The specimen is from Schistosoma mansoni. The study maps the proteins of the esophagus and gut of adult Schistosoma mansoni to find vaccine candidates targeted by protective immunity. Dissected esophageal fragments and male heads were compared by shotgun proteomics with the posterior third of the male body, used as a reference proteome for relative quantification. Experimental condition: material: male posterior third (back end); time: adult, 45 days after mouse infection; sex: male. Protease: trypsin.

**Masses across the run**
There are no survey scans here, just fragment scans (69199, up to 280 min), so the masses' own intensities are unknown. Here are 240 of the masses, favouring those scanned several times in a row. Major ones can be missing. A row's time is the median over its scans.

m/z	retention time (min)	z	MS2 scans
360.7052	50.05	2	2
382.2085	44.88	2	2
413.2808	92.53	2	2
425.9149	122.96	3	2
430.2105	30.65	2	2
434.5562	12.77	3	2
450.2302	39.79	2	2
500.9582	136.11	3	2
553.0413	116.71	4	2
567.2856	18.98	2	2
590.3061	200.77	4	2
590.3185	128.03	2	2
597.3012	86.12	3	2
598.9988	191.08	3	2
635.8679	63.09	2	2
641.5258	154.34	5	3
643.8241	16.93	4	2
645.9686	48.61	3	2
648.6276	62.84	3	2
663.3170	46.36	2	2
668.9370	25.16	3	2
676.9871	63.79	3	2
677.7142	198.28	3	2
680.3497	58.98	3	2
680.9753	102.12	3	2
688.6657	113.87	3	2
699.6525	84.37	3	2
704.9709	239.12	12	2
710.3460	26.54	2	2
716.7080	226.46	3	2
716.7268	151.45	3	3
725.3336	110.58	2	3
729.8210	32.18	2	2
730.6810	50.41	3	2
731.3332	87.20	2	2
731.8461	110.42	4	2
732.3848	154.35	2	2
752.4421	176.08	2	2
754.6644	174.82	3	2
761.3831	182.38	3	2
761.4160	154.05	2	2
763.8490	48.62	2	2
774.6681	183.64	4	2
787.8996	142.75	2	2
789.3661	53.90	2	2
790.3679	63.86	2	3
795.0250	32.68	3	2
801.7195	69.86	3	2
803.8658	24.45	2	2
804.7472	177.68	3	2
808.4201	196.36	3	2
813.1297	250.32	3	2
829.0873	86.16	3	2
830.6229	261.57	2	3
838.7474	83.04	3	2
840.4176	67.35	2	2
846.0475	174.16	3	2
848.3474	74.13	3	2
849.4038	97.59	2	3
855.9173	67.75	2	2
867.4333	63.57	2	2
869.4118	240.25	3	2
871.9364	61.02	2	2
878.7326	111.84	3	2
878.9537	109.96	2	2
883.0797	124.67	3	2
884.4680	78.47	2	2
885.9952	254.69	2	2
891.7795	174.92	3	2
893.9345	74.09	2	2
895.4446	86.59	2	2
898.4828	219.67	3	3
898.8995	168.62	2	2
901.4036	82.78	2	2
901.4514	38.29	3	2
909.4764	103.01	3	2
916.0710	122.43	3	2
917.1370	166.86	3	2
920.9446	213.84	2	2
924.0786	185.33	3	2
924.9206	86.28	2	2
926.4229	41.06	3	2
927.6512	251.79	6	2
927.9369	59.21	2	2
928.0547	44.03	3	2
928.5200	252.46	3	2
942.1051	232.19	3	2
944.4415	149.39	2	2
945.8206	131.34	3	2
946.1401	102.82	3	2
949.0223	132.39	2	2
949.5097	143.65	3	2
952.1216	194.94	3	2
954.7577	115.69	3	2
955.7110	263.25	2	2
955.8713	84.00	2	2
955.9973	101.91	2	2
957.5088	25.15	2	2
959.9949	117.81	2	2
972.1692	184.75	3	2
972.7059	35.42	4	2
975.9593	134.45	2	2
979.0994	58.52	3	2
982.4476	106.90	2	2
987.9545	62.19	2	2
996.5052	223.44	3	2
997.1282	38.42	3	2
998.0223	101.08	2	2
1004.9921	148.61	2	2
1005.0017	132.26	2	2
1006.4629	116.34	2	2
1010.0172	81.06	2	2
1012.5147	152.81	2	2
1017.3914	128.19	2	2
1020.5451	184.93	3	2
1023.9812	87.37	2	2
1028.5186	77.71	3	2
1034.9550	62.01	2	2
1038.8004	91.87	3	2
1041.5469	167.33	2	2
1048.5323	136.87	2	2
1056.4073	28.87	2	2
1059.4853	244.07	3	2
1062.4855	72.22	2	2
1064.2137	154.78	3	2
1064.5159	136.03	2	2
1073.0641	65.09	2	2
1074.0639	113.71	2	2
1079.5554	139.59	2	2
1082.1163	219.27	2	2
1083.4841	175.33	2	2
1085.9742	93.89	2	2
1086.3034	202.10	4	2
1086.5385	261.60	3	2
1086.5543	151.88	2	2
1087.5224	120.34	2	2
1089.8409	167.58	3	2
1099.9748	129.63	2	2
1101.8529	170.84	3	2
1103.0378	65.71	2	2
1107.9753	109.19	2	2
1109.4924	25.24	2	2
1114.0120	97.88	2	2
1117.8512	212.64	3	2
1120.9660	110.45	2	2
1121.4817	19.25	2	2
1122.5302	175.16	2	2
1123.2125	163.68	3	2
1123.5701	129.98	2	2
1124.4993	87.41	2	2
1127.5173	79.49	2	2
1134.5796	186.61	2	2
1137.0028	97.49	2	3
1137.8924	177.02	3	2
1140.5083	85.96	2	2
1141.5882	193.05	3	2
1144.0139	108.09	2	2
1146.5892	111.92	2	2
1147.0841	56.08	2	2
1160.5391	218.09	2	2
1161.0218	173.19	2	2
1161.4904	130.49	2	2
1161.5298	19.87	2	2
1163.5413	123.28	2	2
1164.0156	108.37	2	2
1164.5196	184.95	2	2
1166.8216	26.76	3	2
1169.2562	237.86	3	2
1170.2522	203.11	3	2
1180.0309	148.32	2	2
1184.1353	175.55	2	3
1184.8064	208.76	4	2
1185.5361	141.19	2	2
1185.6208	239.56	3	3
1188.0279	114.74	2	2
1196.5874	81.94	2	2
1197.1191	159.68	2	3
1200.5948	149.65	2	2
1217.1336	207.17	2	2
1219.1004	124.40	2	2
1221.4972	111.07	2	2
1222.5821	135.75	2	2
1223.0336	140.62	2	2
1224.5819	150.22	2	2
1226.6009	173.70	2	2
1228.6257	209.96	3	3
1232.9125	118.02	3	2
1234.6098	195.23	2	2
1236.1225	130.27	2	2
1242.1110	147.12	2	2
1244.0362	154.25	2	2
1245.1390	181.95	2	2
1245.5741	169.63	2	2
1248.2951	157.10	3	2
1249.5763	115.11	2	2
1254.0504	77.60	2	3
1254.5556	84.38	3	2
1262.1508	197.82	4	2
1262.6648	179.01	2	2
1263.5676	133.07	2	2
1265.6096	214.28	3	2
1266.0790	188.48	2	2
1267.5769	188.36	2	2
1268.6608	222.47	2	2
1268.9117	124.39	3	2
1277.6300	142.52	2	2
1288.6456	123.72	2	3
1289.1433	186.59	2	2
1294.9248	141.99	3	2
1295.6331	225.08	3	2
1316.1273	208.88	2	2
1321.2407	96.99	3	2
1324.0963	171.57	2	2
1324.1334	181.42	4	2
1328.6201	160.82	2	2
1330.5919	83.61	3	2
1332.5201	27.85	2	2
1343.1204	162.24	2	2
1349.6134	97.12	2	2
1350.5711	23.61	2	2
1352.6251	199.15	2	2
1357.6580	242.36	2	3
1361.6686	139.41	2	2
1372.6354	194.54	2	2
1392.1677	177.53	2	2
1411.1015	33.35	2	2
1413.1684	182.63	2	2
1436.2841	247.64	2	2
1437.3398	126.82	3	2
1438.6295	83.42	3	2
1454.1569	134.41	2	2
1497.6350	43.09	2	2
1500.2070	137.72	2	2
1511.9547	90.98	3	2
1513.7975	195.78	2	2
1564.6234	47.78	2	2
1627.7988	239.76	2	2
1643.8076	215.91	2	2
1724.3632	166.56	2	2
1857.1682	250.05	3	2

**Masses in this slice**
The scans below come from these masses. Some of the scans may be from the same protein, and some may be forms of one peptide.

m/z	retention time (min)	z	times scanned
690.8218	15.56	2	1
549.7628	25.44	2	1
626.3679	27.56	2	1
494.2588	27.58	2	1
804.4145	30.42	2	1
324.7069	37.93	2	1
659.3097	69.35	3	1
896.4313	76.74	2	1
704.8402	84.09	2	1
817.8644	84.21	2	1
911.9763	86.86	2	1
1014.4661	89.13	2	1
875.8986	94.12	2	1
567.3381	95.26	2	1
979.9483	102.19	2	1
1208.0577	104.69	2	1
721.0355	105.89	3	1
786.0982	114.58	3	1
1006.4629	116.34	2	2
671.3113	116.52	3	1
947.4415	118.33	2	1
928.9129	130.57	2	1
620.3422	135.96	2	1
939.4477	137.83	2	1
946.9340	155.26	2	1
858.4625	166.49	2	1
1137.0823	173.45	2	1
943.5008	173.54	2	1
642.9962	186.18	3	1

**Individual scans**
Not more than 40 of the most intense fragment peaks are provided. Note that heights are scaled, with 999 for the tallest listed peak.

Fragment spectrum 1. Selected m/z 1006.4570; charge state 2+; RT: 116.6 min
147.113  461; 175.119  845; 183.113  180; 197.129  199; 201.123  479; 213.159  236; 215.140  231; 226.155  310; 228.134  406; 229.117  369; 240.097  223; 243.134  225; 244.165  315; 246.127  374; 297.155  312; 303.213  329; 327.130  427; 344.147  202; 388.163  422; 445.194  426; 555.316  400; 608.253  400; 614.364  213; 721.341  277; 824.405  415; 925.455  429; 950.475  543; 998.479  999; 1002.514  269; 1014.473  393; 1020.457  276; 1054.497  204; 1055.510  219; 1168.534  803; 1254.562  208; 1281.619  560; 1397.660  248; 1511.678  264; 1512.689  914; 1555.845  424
Top hit: LNC[Carbamidomethyl]IDDINETFNEMKR, probability 0.90
Source protein: Glucose transport protein (GTP4, Q26581)
Ions assigned: 175.119 y(1)+, 228.134 b(2)+, 303.213 y(2)+, 344.147 internal-IDD, 388.163 b(3)+, 824.405 y(6)+, 925.455 y(7)+, 1054.497 y(8)+, 1168.534 y(9)+, 1281.619 y(10)+, 1511.678 y(12)+

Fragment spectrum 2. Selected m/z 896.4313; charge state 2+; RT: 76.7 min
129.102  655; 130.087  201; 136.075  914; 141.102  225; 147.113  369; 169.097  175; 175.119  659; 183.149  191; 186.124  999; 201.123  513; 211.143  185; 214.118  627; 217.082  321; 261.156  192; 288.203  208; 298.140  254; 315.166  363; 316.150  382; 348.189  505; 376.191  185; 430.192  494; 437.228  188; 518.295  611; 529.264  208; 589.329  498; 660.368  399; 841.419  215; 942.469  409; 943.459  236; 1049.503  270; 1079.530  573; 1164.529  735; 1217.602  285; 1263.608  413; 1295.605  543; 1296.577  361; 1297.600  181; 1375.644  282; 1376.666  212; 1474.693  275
Top hit: NVTDVVDTC[Carbamidomethyl]QAAGISNK, probability 0.99
Source protein: RNA-splicing ligase RtcB homolog (A0A3Q0KHV1)
Ions assigned: 129.102 y(1)-H2O+, 130.087 y(1)-NH3+, 147.113 y(1)+, 186.124 a(2)+, 201.123 internal-VT, 214.118 b(2)+, 217.082 internal-TD, 261.156 y(2)+, 298.140 b(3)-NH3+, 315.166 b(3)+, 316.150 internal-VTD, 348.189 y(3)+, 430.192 b(4)+, 518.295 y(5)+, 529.264 b(5)+, 589.329 y(6)+, 660.368 y(7)+, 1049.503 y(10)+, 1164.529 y(11)+, 1263.608 y(12)+

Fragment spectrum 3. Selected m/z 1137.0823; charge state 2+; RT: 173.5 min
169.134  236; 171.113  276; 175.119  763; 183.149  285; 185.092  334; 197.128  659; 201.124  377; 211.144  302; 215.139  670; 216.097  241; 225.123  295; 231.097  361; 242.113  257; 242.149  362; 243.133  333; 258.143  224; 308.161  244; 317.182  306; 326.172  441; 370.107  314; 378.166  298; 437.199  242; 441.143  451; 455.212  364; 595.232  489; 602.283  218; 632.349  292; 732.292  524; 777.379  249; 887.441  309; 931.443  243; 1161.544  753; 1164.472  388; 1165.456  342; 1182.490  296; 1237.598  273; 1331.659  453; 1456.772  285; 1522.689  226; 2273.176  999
Top hit: IQPVIFEN[Deamidated]GLPTESDLLAC[Carbamidomethyl]R, probability 0.60; alternatively IQPVIFENGLPTESDLLAC[Carbamidomethyl]R as its M+1 isotope, probability 0.20; alternatively something unlisted, probability 0.20
Source protein: 39S ribosomal protein L30, mitochondrial (A0A3Q0KJV4)
Ions assigned (best match): 175.119 y(1)+, 225.123 b(2)-NH3+, 242.149 b(2)+, 632.349 y(5)+, 1161.544 y(10)+, 1331.659 y(12)+

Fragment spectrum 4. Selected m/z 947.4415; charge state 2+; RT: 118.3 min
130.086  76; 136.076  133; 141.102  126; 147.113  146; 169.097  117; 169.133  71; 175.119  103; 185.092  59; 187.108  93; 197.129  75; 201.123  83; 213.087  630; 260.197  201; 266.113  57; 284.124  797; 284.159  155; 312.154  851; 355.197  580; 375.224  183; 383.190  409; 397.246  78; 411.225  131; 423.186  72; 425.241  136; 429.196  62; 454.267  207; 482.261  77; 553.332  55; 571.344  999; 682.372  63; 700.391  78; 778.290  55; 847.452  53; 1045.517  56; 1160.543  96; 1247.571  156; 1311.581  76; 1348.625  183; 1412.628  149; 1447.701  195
Top hit: APDVVTSDDM[Oxidation]FEPVDLK, probability 0.99
Source protein: LIM zinc-binding domain-containing protein (A0A3Q0KKZ5)
Ions assigned: 130.086 y(1)-NH3+, 141.102 a(2)+, 147.113 y(1)+, 169.097 b(2)+, 169.133 internal-PV-CO, 185.092 internal-PD-CO, 197.129 internal-PV, 201.123 internal-VT, 213.087 internal-PD, 260.197 y(2)+, 266.113 b(3)-H2O+, 284.124 b(3)+, 312.154 internal-PDV, 355.197 a(4)+, 375.224 y(3)+, 383.190 b(4)+, 411.225 internal-PDVV, 425.241 internal-PVDL, 454.267 a(5)+, 482.261 b(5)+, 553.332 y(5)-H2O+, 571.344 y(5)+, 682.372 y(6)-H2O+, 700.391 y(6)+, 847.452 y(7)+, 1045.517 y(9)-CH4SO+, 1160.543 y(10)-CH4SO+, 1247.571 y(11)-CH4SO+, 1311.581 y(11)+, 1348.625 y(12)-CH4SO+, 1412.628 y(12)+, 1447.701 y(13)-CH4SO+

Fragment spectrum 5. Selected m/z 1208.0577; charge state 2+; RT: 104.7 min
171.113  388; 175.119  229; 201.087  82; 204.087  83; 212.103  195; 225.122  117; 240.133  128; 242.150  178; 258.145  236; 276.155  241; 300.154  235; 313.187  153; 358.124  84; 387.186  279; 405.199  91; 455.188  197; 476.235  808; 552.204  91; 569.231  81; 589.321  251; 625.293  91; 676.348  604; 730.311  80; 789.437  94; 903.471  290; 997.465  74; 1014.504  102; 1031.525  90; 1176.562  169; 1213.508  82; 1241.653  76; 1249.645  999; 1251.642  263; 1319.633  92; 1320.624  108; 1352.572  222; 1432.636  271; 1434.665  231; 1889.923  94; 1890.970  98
Top hit: GLELDPNNENC[Carbamidomethyl]QQNLSIAEEK, probability 0.99
Source protein: Putative heat shock protein 70 (Hsp70)-interacting protein (A0A3Q0KH17)
Ions assigned: 171.113 b(2)+, 201.087 internal-AE, 212.103 internal-PN, 258.145 y(2)-H2O+, 276.155 y(2)+, 300.154 b(3)+, 387.186 y(3)-H2O+, 405.199 y(3)+, 455.188 internal-PNNE, 476.235 y(4)+, 569.231 internal-PNNEN, 589.321 y(5)+, 676.348 y(6)+, 789.437 y(7)+, 903.471 y(8)+, 1014.504 y(9)-NH3+, 1031.525 y(9)+, 1319.633 y(11)+

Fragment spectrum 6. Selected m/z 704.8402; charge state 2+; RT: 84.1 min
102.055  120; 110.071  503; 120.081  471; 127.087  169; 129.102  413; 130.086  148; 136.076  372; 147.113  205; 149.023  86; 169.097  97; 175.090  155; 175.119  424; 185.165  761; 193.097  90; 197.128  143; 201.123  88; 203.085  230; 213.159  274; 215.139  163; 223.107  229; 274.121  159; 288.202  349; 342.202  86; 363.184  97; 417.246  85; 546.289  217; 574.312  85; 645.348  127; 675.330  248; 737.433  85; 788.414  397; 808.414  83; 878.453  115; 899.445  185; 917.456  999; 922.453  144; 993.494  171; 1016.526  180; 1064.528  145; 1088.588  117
Top hit: AMAAAANYAWVNR, probability 0.99
Source protein: RNA-splicing ligase RtcB homolog (A0A3Q0KHV1)
Ions assigned: 136.076 Y immonium, 175.090 a(2)+, 175.119 y(1)+, 203.085 b(2)+, 274.121 b(3)+, 574.312 y(4)+, 645.348 y(5)+, 808.414 y(6)+, 922.453 y(7)+, 993.494 y(8)+, 1064.528 y(9)+

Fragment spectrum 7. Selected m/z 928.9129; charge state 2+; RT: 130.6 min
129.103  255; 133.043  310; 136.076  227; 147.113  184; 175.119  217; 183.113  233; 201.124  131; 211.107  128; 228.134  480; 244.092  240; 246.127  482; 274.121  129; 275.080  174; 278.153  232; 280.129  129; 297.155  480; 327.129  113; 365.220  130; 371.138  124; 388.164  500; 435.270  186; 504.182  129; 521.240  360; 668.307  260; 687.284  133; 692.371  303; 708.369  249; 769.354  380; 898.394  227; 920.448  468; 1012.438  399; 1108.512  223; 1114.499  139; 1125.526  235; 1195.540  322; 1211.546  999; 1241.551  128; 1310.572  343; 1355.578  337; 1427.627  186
Top hit: LNC[Carbamidomethyl]IDDINETFNEMK as its M+1 isotope, probability 0.99
Source protein: Glucose transport protein (GTP4, Q26581)
Ions assigned: 129.103 y(1)-H2O+, 133.043 C(cam) immonium, 147.113 y(1)+, 211.107 b(2)-NH3+, 228.134 b(2)+, 278.153 y(2)+, 371.138 b(3)-NH3+, 388.164 b(3)+, 521.240 y(4)+, 668.307 y(5)+, 769.354 y(6)+, 898.394 y(7)+, 1012.438 y(8)+, 1125.526 y(9)+, 1355.578 y(11)+

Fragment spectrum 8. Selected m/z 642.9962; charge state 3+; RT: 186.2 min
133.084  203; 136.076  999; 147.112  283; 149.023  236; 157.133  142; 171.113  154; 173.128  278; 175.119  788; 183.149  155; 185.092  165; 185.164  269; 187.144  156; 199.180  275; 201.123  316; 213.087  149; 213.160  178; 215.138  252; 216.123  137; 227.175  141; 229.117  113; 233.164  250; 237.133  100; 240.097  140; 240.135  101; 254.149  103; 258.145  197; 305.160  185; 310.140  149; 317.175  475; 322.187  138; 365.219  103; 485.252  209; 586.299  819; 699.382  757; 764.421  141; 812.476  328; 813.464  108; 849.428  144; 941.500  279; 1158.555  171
Top hit: FKNPPDWTEILTYFR, probability 0.99
Source protein: ATP-binding cassette, sub-family E (Oabp),member, putative (A0A3Q0KKN9)
Ions assigned: 136.076 Y immonium, 175.119 y(1)+, 185.092 internal-PD-CO, 187.144 internal-LT-CO, 199.180 internal-IL-CO, 213.087 internal-PD, 215.138 internal-LT, 227.175 internal-IL, 305.160 y(2)-NH3+, 310.140 internal-PPD, 322.187 y(2)+, 485.252 y(3)+, 586.299 y(4)+, 699.382 y(5)+, 812.476 y(6)+, 941.500 y(7)+

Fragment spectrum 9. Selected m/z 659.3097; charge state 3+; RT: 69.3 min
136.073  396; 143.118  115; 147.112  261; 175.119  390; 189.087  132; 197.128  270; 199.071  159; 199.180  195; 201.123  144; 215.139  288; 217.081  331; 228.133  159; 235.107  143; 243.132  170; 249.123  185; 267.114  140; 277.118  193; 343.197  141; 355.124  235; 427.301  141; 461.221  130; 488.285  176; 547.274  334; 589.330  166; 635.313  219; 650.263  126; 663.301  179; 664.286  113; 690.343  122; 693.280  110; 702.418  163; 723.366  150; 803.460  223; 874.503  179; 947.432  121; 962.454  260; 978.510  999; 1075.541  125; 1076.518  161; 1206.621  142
Top hit: QLAC[Carbamidomethyl]AHINSEEGQDYLK, probability 0.60; alternatively something unlisted, probability 0.40
Source protein: RNA-splicing ligase RtcB homolog (A0A3Q0KHV1), if the peptide is right
Ions assigned: 136.073 Y immonium, 147.112 y(1)+, 663.301 b(6)-H2O+, 664.286 b(6)-NH3+, 723.366 y(6)+

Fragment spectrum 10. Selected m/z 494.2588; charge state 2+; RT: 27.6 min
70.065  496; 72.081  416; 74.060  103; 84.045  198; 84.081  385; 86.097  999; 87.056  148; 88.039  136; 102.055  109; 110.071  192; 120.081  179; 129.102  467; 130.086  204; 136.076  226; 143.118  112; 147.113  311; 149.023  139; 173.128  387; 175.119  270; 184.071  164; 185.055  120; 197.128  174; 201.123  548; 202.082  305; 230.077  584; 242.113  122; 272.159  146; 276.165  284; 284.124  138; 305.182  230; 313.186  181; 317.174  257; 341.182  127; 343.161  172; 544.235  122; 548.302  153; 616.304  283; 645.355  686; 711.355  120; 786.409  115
Top hit: NDLPSGVSAK, probability 0.99
Source protein: LIM zinc-binding domain-containing protein (A0A3Q0KKZ5)
Ions assigned: 70.065 P immonium, 72.081 V immonium, 84.081 K-NH3 immonium, 86.097 L/I immonium, 87.056 a(1)+, 88.039 D immonium, 129.102 y(1)-H2O+, 130.086 y(1)-NH3+, 147.113 y(1)+, 201.123 y(2)-NH3+, 202.082 a(2)+, 230.077 b(2)+, 242.113 internal-PSG, 305.182 y(3)+, 341.182 internal-PSGV, 343.161 b(3)+, 548.302 y(6)+, 645.355 y(7)+

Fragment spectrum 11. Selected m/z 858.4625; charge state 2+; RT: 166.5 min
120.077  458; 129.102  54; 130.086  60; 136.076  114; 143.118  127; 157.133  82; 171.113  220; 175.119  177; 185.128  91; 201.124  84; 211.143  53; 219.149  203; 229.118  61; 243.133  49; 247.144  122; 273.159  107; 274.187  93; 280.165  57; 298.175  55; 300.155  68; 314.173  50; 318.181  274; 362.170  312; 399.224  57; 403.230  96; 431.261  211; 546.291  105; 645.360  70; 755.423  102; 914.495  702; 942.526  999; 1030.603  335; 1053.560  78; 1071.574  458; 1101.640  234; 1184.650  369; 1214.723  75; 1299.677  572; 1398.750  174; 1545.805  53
Top hit: LGDKRLVDAPGYHFK, probability 0.40; alternatively AIFVDLEPNVVDEVR as its M+1 isotope, probability 0.05; alternatively something unlisted, probability 0.55
Source protein: VWFA domain-containing protein (A0A5K4F679), if the peptide is right
Ions assigned (best match): 129.102 y(1)-H2O+, 130.086 y(1)-NH3+, 136.076 Y immonium, 143.118 a(2)+, 171.113 b(2)+, 1545.805 y(13)+

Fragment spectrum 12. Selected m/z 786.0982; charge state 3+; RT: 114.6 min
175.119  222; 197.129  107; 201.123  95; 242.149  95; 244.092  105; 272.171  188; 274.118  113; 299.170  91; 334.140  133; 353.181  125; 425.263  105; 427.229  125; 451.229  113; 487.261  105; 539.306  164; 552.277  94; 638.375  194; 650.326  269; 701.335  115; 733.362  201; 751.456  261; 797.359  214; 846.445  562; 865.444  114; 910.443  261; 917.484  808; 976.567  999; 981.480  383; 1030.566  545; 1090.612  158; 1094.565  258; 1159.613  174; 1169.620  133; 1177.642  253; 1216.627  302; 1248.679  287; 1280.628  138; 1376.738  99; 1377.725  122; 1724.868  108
Top hit: LGQQLAQQLQASNPQLVNHLR, probability 0.99
Source protein: Putative heat shock protein 70 (Hsp70)-interacting protein (A0A3Q0KH17)
Ions assigned: 175.119 y(1)+, 299.170 b(3)+, 425.263 y(3)+, 427.229 b(4)+, 539.306 y(4)+, 638.375 y(5)+, 751.456 y(6)+, 976.567 y(8)+, 1090.612 y(9)+, 1177.642 y(10)+, 1248.679 y(11)+, 1376.738 y(12)+
Probably mixed in: GSFGELALM[Oxidation]YNTPR, charge 2, m/z 786.38; its peaks: 272.171 y(2)+, 487.261 y(4)+, 650.326 y(5)+, 797.359 y(6)+, 910.443 y(7)+, 981.480 y(8)+, 1094.565 y(9)+, 1280.628 y(11)+

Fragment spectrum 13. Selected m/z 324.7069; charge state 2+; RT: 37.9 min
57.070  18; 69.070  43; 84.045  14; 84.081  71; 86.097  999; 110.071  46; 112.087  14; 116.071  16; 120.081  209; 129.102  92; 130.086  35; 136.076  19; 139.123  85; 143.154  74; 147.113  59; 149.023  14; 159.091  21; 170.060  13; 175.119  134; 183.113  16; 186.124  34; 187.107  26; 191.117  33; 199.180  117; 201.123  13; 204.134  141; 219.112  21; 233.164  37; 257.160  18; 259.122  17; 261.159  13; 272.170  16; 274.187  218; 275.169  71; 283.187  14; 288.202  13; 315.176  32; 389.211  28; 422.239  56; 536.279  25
Top hit: none found

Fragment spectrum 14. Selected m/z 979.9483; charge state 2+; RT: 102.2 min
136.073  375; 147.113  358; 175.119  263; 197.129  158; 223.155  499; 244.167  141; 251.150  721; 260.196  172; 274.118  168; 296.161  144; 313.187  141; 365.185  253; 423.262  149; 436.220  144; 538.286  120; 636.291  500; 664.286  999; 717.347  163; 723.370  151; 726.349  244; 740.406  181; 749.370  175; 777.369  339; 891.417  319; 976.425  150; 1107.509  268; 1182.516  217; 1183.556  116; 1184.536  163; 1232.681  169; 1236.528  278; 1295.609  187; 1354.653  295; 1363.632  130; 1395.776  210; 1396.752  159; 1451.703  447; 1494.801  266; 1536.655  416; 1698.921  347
Top hit: [Gln->pyro-Glu]-QLAC[Carbamidomethyl]AHINSEEGQDYLK, probability 0.99
Source protein: RNA-splicing ligase RtcB homolog (A0A3Q0KHV1)
Ions assigned: 136.073 Y immonium, 147.113 y(1)+, 197.129 a(2)+, 223.155 internal-HI-CO, 251.150 internal-HI, 260.196 y(2)+, 296.161 b(3)+, 423.262 y(3)+, 538.286 y(4)+, 636.291 a(6)+, 664.286 b(6)+, 723.370 y(6)+, 777.369 b(7)+, 891.417 b(8)+, 1182.516 y(10)+, 1236.528 b(11)+, 1295.609 y(11)+, 1536.655 b(14)+

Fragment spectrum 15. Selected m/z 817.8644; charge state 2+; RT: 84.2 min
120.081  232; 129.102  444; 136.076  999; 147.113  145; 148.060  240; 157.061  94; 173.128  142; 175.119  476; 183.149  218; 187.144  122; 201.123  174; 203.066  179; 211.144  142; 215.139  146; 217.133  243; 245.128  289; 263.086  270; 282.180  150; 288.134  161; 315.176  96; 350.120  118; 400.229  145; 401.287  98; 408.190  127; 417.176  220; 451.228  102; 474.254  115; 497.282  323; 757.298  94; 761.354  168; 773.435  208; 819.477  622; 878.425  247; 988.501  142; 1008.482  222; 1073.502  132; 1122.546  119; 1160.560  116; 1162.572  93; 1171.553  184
Top hit: LTYKNEEPFYSDE, probability 0.99
Source protein: Glucose transport protein (GTP4, Q26581)
Ions assigned: 120.081 F immonium, 136.076 Y immonium, 148.060 y(1)+, 187.144 a(2)+, 215.139 b(2)+, 263.086 y(2)+, 350.120 y(3)+, 408.190 internal-PFY, 757.298 y(6)+, 878.425 b(7)+, 1122.546 b(9)+

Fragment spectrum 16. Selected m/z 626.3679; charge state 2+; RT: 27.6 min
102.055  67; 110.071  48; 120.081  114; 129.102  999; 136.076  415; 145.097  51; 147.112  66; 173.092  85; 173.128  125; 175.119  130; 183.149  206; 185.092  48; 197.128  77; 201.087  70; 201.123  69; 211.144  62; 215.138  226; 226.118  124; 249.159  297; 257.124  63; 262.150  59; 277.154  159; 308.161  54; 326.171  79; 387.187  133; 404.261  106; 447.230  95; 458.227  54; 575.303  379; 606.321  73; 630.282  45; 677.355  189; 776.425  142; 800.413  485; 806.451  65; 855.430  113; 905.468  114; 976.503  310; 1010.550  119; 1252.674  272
Top hit: LKPIPQPTTEK, probability 0.90
Source protein: CR032 protein (c19607_g1_i1, A0A146MI62)
Ions assigned: 102.055 E immonium, 129.102 y(1)-H2O+, 147.112 y(1)+, 575.303 y(5)+, 800.413 y(7)+, 1010.550 y(9)+

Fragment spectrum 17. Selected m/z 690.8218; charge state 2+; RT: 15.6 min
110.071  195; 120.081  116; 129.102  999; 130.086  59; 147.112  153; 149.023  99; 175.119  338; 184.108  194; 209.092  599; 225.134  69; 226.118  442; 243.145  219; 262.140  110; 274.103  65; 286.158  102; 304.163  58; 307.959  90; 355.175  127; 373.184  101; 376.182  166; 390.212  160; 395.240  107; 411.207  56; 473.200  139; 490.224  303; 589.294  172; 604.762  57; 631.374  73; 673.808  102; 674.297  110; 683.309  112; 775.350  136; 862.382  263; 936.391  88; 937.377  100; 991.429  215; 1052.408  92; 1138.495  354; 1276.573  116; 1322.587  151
Top hit: NKFESGEVNNDK, probability 0.99
Source protein: LIM zinc-binding domain-containing protein (A0A3Q0KKZ5)
Ions assigned: 120.081 F immonium, 129.102 y(1)-H2O+, 130.086 y(1)-NH3+, 147.112 y(1)+, 225.134 b(2)-H2O+, 226.118 b(2)-NH3+, 243.145 b(2)+, 262.140 y(2)+, 274.103 internal-ESG, 373.184 b(3)-NH3+, 376.182 y(3)+, 390.212 b(3)+, 473.200 y(4)-NH3+, 490.224 y(4)+, 589.294 y(5)+, 775.350 y(7)+, 862.382 y(8)+, 991.429 y(9)+, 1138.495 y(10)+

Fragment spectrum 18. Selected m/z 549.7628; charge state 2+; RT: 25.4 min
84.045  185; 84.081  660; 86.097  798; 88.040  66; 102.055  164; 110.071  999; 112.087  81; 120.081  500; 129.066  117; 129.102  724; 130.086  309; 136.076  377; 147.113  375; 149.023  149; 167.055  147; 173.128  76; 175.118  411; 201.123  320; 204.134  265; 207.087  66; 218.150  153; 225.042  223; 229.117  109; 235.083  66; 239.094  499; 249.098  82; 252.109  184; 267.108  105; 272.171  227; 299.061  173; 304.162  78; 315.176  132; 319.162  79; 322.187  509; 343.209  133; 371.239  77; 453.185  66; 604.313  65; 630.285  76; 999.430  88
Top hit: VEEHWVDGK, probability 0.99
Source protein: RNA-splicing ligase RtcB homolog (A0A3Q0KHV1)
Ions assigned: 84.045 E-H2O immonium, 84.081 K-NH3 immonium, 88.040 D immonium, 102.055 E immonium, 110.071 H immonium, 129.102 y(1)-H2O+, 130.086 y(1)-NH3+, 147.113 y(1)+, 201.123 a(2)+, 204.134 y(2)+, 229.117 b(2)+, 319.162 y(3)+, 453.185 internal-EHW, 604.313 y(5)+

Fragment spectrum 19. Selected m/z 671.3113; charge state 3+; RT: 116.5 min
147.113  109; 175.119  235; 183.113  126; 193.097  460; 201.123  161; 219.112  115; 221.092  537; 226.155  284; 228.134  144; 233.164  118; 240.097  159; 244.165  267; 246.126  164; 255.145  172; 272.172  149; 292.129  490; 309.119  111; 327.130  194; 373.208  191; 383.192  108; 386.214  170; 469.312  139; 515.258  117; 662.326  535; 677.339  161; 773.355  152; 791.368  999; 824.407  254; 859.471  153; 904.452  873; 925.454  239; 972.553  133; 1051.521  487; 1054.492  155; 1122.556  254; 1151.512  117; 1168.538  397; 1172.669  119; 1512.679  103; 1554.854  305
Same neutral mass as scan 1, in a different charge state and at about the same time. Shared peaks include that scan's b(2)+, y(1)+, y(6)+, y(7)+, y(8)+ and y(9)+.
Top hit: LNC[Carbamidomethyl]IDDINETFNEMKR, probability 0.90
Source protein: Glucose transport protein (GTP4, Q26581)
Ions assigned: 175.119 y(1)+, 228.134 b(2)+, 677.339 y(5)+, 824.407 y(6)+, 925.454 y(7)+, 1054.492 y(8)+, 1151.512 y(9)-NH3+, 1168.538 y(9)+

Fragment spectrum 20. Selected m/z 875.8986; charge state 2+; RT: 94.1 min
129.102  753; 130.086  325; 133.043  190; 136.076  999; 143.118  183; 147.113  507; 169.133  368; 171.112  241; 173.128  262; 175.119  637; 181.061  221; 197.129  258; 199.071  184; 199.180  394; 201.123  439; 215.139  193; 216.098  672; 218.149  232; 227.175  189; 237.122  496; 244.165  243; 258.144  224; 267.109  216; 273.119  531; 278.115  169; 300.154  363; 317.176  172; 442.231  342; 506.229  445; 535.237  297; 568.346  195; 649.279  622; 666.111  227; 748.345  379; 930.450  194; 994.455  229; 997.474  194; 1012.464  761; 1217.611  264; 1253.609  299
Top hit: SQGYGFVTYVNSDDAK, probability 0.99
Source protein: Putative splicing factor (G4VNH9)
Ions assigned: 129.102 y(1)-H2O+, 130.086 y(1)-NH3+, 136.076 Y immonium, 147.113 y(1)+, 199.071 b(2)-NH3+, 201.123 y(2)-NH3+, 216.098 b(2)+, 218.149 y(2)+, 273.119 b(3)+, 278.115 internal-GYG, 535.237 y(5)+, 649.279 y(6)+, 748.345 y(7)+, 994.455 y(9)-H2O+, 1012.464 y(9)+

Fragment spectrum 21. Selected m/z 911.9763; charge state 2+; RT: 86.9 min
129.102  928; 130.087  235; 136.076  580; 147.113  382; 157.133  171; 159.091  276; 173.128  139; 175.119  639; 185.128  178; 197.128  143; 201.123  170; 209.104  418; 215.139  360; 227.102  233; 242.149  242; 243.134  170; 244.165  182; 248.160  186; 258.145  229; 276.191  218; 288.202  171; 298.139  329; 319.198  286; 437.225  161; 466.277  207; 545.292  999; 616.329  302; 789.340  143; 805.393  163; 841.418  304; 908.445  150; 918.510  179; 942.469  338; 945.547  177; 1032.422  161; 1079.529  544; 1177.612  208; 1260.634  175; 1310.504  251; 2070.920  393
Top hit: KSSFIDESITVAPEATK, probability 0.90
Source protein: LIM zinc-binding domain-containing protein (A0A3Q0KKZ5)
Ions assigned: 129.102 y(1)-H2O+, 130.087 y(1)-NH3+, 147.113 y(1)+, 248.160 y(2)+, 298.139 internal-APE, 319.198 y(3)+, 545.292 y(5)+, 616.329 y(6)+, 1260.634 y(12)+

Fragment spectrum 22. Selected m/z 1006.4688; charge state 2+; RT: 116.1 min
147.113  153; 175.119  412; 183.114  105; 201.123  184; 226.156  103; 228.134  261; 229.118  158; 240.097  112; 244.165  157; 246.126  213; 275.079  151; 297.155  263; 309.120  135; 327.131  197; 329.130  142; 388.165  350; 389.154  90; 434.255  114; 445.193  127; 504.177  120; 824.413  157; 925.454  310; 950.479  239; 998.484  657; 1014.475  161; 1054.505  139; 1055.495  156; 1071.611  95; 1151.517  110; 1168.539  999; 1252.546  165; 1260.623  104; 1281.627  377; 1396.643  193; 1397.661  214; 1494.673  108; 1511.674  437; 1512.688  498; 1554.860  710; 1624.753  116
The same neutral mass as scan 19, in a different charge state and at about the same time. Recurring here: that scan's b(2)+, y(1)+, y(6)+, y(7)+, y(8)+ and y(9)+.
Top hit: LNC[Carbamidomethyl]IDDINETFNEMKR, probability 0.99
Source protein: Glucose transport protein (GTP4, Q26581)
Ions assigned: 175.119 y(1)+, 201.123 internal-ID-CO, 228.134 b(2)+, 229.118 internal-ID, 275.079 internal-NC[Carbamidomethyl], 388.165 b(3)+, 434.255 y(3)+, 504.177 internal-C[Carbamidomethyl]IDD, 824.413 y(6)+, 925.454 y(7)+, 1054.505 y(8)+, 1151.517 y(9)-NH3+, 1168.539 y(9)+, 1281.627 y(10)+, 1396.643 y(11)+, 1494.673 y(12)-NH3+, 1511.674 y(12)+, 1512.688 y(12)+ isotope, 1624.753 y(13)+

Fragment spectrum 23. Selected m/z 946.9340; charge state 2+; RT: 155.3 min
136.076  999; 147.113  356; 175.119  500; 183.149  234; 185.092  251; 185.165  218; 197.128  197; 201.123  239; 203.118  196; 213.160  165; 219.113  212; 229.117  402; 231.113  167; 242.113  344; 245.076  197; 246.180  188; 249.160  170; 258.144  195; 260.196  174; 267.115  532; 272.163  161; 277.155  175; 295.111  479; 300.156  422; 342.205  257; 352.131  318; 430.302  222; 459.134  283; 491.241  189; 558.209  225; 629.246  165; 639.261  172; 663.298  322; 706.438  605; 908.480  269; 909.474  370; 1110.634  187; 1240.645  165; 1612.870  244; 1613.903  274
Top hit: ADIYMFDEPSSYLDVK, probability 0.90
Source protein: ATP-binding cassette, sub-family E (Oabp),member, putative (A0A3Q0KKN9)
Ions assigned: 136.076 Y immonium, 147.113 y(1)+, 246.180 y(2)+, 272.163 a(3)+, 300.156 b(3)+, 663.298 internal-PSSYLD, 908.480 y(8)+

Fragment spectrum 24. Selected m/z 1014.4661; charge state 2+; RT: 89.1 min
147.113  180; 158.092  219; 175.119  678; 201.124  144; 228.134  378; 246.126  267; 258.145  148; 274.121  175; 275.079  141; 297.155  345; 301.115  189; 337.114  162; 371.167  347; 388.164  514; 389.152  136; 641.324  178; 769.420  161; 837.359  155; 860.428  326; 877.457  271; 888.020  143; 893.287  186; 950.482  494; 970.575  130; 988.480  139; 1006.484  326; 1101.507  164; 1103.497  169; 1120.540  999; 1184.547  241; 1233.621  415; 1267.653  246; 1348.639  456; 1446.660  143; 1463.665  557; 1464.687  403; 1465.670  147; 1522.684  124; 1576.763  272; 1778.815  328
Compared with scan 22, the neutral mass is about 15.99 Da heavier. The peaks in common include scan 22's b(2)+, b(3)+ and y(1)+. Shifted by that mass: that scan's y(9)+ to 1184.547.
Top hit: LNC[Carbamidomethyl]IDDINETFNEM[Oxidation]KR, probability 0.90
Source protein: Glucose transport protein (GTP4, Q26581)
Ions assigned: 158.092 y(1)-NH3+, 175.119 y(1)+, 228.134 b(2)+, 388.164 b(3)+, 877.457 y(7)-CH4SO+, 1120.540 y(9)-CH4SO+, 1184.547 y(9)+, 1233.621 y(10)-CH4SO+, 1576.763 y(13)-CH4SO+

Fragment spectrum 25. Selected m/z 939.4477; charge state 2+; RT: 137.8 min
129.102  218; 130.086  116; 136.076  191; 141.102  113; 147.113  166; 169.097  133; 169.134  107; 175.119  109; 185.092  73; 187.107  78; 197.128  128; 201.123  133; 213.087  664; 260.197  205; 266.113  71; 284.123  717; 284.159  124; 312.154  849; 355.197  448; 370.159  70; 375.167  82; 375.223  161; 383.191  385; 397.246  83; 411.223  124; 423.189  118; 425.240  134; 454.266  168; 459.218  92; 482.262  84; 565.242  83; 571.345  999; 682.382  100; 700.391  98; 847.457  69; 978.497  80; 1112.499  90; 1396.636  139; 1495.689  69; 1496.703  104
Relative to scan 4, this peptide measures about 15.99 Da lighter. Shared peaks include scan 4's b(4)+, b(5)+, y(1)+, y(2)+, y(3)+, y(5)+, y(6)+ and y(7)+. Shifted by that mass: scan 4's y(12)+ to 1396.636.
Top hit: APDVVTSDDMFEPVDLK, probability 0.99
Source protein: LIM zinc-binding domain-containing protein (A0A3Q0KKZ5)
Ions assigned: 129.102 y(1)-H2O+, 130.086 y(1)-NH3+, 141.102 a(2)+, 147.113 y(1)+, 169.097 b(2)+, 169.134 internal-PV-CO, 185.092 internal-PD-CO, 197.128 internal-PV, 201.123 internal-VT, 213.087 internal-PD, 260.197 y(2)+, 266.113 b(3)-H2O+, 284.123 b(3)+, 312.154 internal-PDV, 355.197 a(4)+, 375.223 y(3)+, 383.191 b(4)+, 411.223 internal-PDVV, 425.240 internal-PVDL, 454.266 a(5)+, 482.262 b(5)+, 571.345 y(5)+, 682.382 y(6)-H2O+, 700.391 y(6)+, 847.457 y(7)+, 978.497 y(8)+, 1396.636 y(12)+, 1495.689 y(13)+, 1496.703 y(13)+ isotope

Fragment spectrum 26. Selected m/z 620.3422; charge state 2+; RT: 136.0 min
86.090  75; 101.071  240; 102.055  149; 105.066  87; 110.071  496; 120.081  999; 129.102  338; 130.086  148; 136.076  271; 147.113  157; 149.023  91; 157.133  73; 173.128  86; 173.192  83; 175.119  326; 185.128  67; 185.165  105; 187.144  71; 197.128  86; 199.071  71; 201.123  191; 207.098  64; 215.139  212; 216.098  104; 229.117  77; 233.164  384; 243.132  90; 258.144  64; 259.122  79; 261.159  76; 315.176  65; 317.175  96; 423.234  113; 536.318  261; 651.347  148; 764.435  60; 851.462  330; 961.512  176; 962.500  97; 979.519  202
Top hit: FLQSLDITFR, probability 0.99
Source protein: ATP-binding cassette, sub-family E (Oabp),member, putative (A0A3Q0KKN9)
Ions assigned: 101.071 Q immonium, 120.081 F immonium, 173.128 internal-SL-CO, 175.119 y(1)+, 187.144 internal-IT-CO, 197.128 internal-IT-H2O, 201.123 internal-SL, 215.139 internal-IT, 216.098 internal-QS, 229.117 internal-LD, 233.164 a(2)+, 261.159 b(2)+, 423.234 y(3)+, 536.318 y(4)+, 651.347 y(5)+, 764.435 y(6)+, 851.462 y(7)+, 961.512 y(8)-H2O+, 962.500 y(8)-NH3+, 979.519 y(8)+

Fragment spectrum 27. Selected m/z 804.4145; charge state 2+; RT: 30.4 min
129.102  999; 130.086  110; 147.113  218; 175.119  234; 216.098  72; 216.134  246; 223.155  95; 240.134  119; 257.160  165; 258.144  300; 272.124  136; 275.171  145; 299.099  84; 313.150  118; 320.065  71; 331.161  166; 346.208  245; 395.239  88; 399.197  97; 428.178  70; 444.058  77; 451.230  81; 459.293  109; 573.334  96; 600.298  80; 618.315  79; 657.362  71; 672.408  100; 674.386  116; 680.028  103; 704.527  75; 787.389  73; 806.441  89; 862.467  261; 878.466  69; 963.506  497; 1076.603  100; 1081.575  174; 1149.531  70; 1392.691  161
Top hit: SKDNSLTSTTNLAQK, probability 0.99
Source protein: LIM zinc-binding domain-containing protein (A0A3Q0KKZ5)
Ions assigned: 129.102 y(1)-H2O+, 130.086 y(1)-NH3+, 147.113 y(1)+, 216.098 internal-TN, 216.134 b(2)+, 257.160 y(2)-H2O+, 258.144 y(2)-NH3+, 275.171 y(2)+, 313.150 b(3)-H2O+, 331.161 b(3)+, 346.208 y(3)+, 428.178 b(4)-NH3+, 459.293 y(4)+, 573.334 y(5)+, 657.362 y(6)-NH3+, 674.386 y(6)+, 862.467 y(8)+, 963.506 y(9)+, 1076.603 y(10)+, 1149.531 b(11)+, 1392.691 y(13)+

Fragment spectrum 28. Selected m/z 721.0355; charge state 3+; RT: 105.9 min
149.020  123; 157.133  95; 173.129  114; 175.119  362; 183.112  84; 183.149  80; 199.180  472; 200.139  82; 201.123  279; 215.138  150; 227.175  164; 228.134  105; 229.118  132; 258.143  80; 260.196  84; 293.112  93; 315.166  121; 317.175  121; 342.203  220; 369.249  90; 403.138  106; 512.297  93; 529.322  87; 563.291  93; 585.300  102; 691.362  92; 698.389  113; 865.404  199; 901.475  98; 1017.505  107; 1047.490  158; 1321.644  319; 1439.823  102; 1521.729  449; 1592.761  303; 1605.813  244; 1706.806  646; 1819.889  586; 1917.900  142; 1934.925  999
Top hit: LIDINAAESGIYENEPTRR, probability 0.90
Source protein: LIM zinc-binding domain-containing protein (A0A3Q0KKZ5)
Ions assigned: 175.119 y(1)+, 199.180 a(2)+, 200.139 internal-IN-CO, 201.123 internal-ID-CO, 227.175 b(2)+, 228.134 internal-IN, 229.118 internal-ID, 258.143 internal-SGI, 293.112 internal-YE, 342.203 b(3)+, 512.297 y(4)-NH3+, 529.322 y(4)+, 1047.490 y(8)-NH3+, 1321.644 y(11)+, 1521.729 y(13)+, 1592.761 y(14)+, 1706.806 y(15)+, 1819.889 y(16)+, 1917.900 y(17)-NH3+, 1934.925 y(17)+

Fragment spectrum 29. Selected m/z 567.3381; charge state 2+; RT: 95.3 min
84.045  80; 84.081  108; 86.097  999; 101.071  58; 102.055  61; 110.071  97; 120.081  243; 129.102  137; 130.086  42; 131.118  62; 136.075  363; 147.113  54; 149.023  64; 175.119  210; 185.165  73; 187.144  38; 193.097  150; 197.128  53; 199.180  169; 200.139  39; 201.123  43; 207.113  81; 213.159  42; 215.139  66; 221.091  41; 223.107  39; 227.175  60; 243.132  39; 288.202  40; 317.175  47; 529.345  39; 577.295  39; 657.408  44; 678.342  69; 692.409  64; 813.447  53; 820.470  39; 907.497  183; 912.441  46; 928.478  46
Top hit: LLSYQILQR, probability 0.98
Source protein: TIP120 domain-containing protein (A0A5K4FDT4)
Ions assigned: 84.045 Q-NH3 immonium, 86.097 L/I immonium, 101.071 Q immonium, 136.075 Y immonium, 175.119 y(1)+, 199.180 a(2)+, 201.123 internal-LS, 227.175 b(2)+, 529.345 y(4)+, 657.408 y(5)+, 820.470 y(6)+, 907.497 y(7)+

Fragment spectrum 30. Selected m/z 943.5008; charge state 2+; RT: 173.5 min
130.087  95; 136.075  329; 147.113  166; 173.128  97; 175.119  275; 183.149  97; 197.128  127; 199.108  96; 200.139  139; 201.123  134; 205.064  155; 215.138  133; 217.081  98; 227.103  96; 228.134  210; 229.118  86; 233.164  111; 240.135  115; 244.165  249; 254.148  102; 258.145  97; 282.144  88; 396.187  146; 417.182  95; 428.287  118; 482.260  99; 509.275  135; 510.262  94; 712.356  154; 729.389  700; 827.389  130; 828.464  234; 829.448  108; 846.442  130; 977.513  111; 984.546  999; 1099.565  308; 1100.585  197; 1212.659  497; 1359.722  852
Top hit: EGINIFLDGVVPTENLR, probability 0.90
Source protein: ATP-binding cassette, sub-family E (Oabp),member, putative (A0A3Q0KKN9)
Ions assigned: 175.119 y(1)+, 197.128 internal-VP, 199.108 internal-PT, 200.139 internal-IN-CO, 201.123 internal-LD-CO, 228.134 internal-IN, 229.118 internal-LD, 282.144 b(3)-H2O+, 396.187 b(4)-H2O+, 509.275 b(5)-H2O+, 510.262 b(5)-NH3+, 712.356 y(6)-NH3+, 729.389 y(6)+, 828.464 y(7)+, 984.546 y(9)+, 1099.565 y(10)+, 1212.659 y(11)+, 1359.722 y(12)+

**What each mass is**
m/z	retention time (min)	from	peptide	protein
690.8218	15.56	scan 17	NKFESGEVNNDK	LIM zinc-binding domain-containing protein (A0A3Q0KKZ5)
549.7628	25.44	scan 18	VEEHWVDGK	RNA-splicing ligase RtcB homolog (A0A3Q0KHV1)
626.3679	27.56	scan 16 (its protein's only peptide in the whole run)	LKPIPQPTTEK	CR032 protein (A0A146MI62) (rests on one peptide)
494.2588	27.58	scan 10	NDLPSGVSAK	LIM zinc-binding domain-containing protein (A0A3Q0KKZ5)
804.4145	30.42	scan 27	SKDNSLTSTTNLAQK	LIM zinc-binding domain-containing protein (A0A3Q0KKZ5)
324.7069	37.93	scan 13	unassigned	-
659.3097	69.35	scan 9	QLAC[Carbamidomethyl]AHINSEEGQDYLK (uncertain)	RNA-splicing ligase RtcB homolog (A0A3Q0KHV1), if the peptide is right
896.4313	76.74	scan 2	NVTDVVDTC[Carbamidomethyl]QAAGISNK	RNA-splicing ligase RtcB homolog (A0A3Q0KHV1)
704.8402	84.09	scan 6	AMAAAANYAWVNR	RNA-splicing ligase RtcB homolog (A0A3Q0KHV1)
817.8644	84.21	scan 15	LTYKNEEPFYSDE	GTP4
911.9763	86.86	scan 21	KSSFIDESITVAPEATK	LIM zinc-binding domain-containing protein (A0A3Q0KKZ5)
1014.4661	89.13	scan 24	LNC[Carbamidomethyl]IDDINETFNEM[Oxidation]KR	GTP4
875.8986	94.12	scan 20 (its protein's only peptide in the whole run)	SQGYGFVTYVNSDDAK	Putative splicing factor (G4VNH9) (rests on one peptide)
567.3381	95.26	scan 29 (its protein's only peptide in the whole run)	LLSYQILQR	TIP120 domain-containing protein (A0A5K4FDT4) (rests on one peptide)
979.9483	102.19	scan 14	[Gln->pyro-Glu]-QLAC[Carbamidomethyl]AHINSEEGQDYLK	RNA-splicing ligase RtcB homolog (A0A3Q0KHV1)
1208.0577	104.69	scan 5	GLELDPNNENC[Carbamidomethyl]QQNLSIAEEK	Putative heat shock protein 70 (Hsp70)-interacting protein (A0A3Q0KH17)
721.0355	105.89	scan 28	LIDINAAESGIYENEPTRR	LIM zinc-binding domain-containing protein (A0A3Q0KKZ5)
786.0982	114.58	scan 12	LGQQLAQQLQASNPQLVNHLR	Putative heat shock protein 70 (Hsp70)-interacting protein (A0A3Q0KH17)
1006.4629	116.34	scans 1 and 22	LNC[Carbamidomethyl]IDDINETFNEMKR	GTP4
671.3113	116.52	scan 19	LNC[Carbamidomethyl]IDDINETFNEMKR	GTP4
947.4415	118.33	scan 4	APDVVTSDDM[Oxidation]FEPVDLK	LIM zinc-binding domain-containing protein (A0A3Q0KKZ5)
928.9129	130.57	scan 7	LNC[Carbamidomethyl]IDDINETFNEMK as its M+1 isotope	GTP4
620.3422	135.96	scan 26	FLQSLDITFR	ATP-binding cassette, sub-family E (Oabp),member, putative (A0A3Q0KKN9)
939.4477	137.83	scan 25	APDVVTSDDMFEPVDLK	LIM zinc-binding domain-containing protein (A0A3Q0KKZ5)
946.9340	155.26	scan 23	ADIYMFDEPSSYLDVK	ATP-binding cassette, sub-family E (Oabp),member, putative (A0A3Q0KKN9)
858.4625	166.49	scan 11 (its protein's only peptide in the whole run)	LGDKRLVDAPGYHFK (only a guess)	VWFA domain-containing protein (A0A5K4F679), if the peptide is right (rests on one peptide)
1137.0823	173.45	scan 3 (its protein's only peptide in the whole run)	IQPVIFEN[Deamidated]GLPTESDLLAC[Carbamidomethyl]R (uncertain)	39S ribosomal protein L30, mitochondrial (A0A3Q0KJV4) (rests on one peptide)
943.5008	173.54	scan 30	EGINIFLDGVVPTENLR	ATP-binding cassette, sub-family E (Oabp),member, putative (A0A3Q0KKN9)
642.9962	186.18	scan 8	FKNPPDWTEILTYFR	ATP-binding cassette, sub-family E (Oabp),member, putative (A0A3Q0KKN9)

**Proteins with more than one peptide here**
- Scans 1, 7, 15, 19, 22 and 24: 3 peptides of Glucose transport protein (GTP4, Q26581). These scans cover residues 235-250 and 493-505 of its 505 residues.
- Scans 2, 6, 14 and 18: 4 peptides of RNA-splicing ligase RtcB homolog (A0A3Q0KHV1). These scans cover residues 292-321, 358-366 and 477-493 of its 505 residues. Scan 9 may belong here too.
- Scans 4, 10, 17, 21, 25, 27 and 28: 6 peptides of LIM zinc-binding domain-containing protein (A0A3Q0KKZ5). These scans cover residues 18-32, 68-79, 144-160, 191-207, 260-269 and 292-310 of its 445 residues.
- Scans 5 and 12: 2 peptides of Putative heat shock protein 70 (Hsp70)-interacting protein (A0A3Q0KH17). These scans cover residues 177-197 and 301-321 of its 350 residues.
- Scans 8, 23, 26 and 30: 4 peptides of ATP-binding cassette, sub-family E (Oabp),member, putative (A0A3Q0KKN9). These scans cover residues 139-153, 240-255, 312-328 and 563-572 of its 604 residues.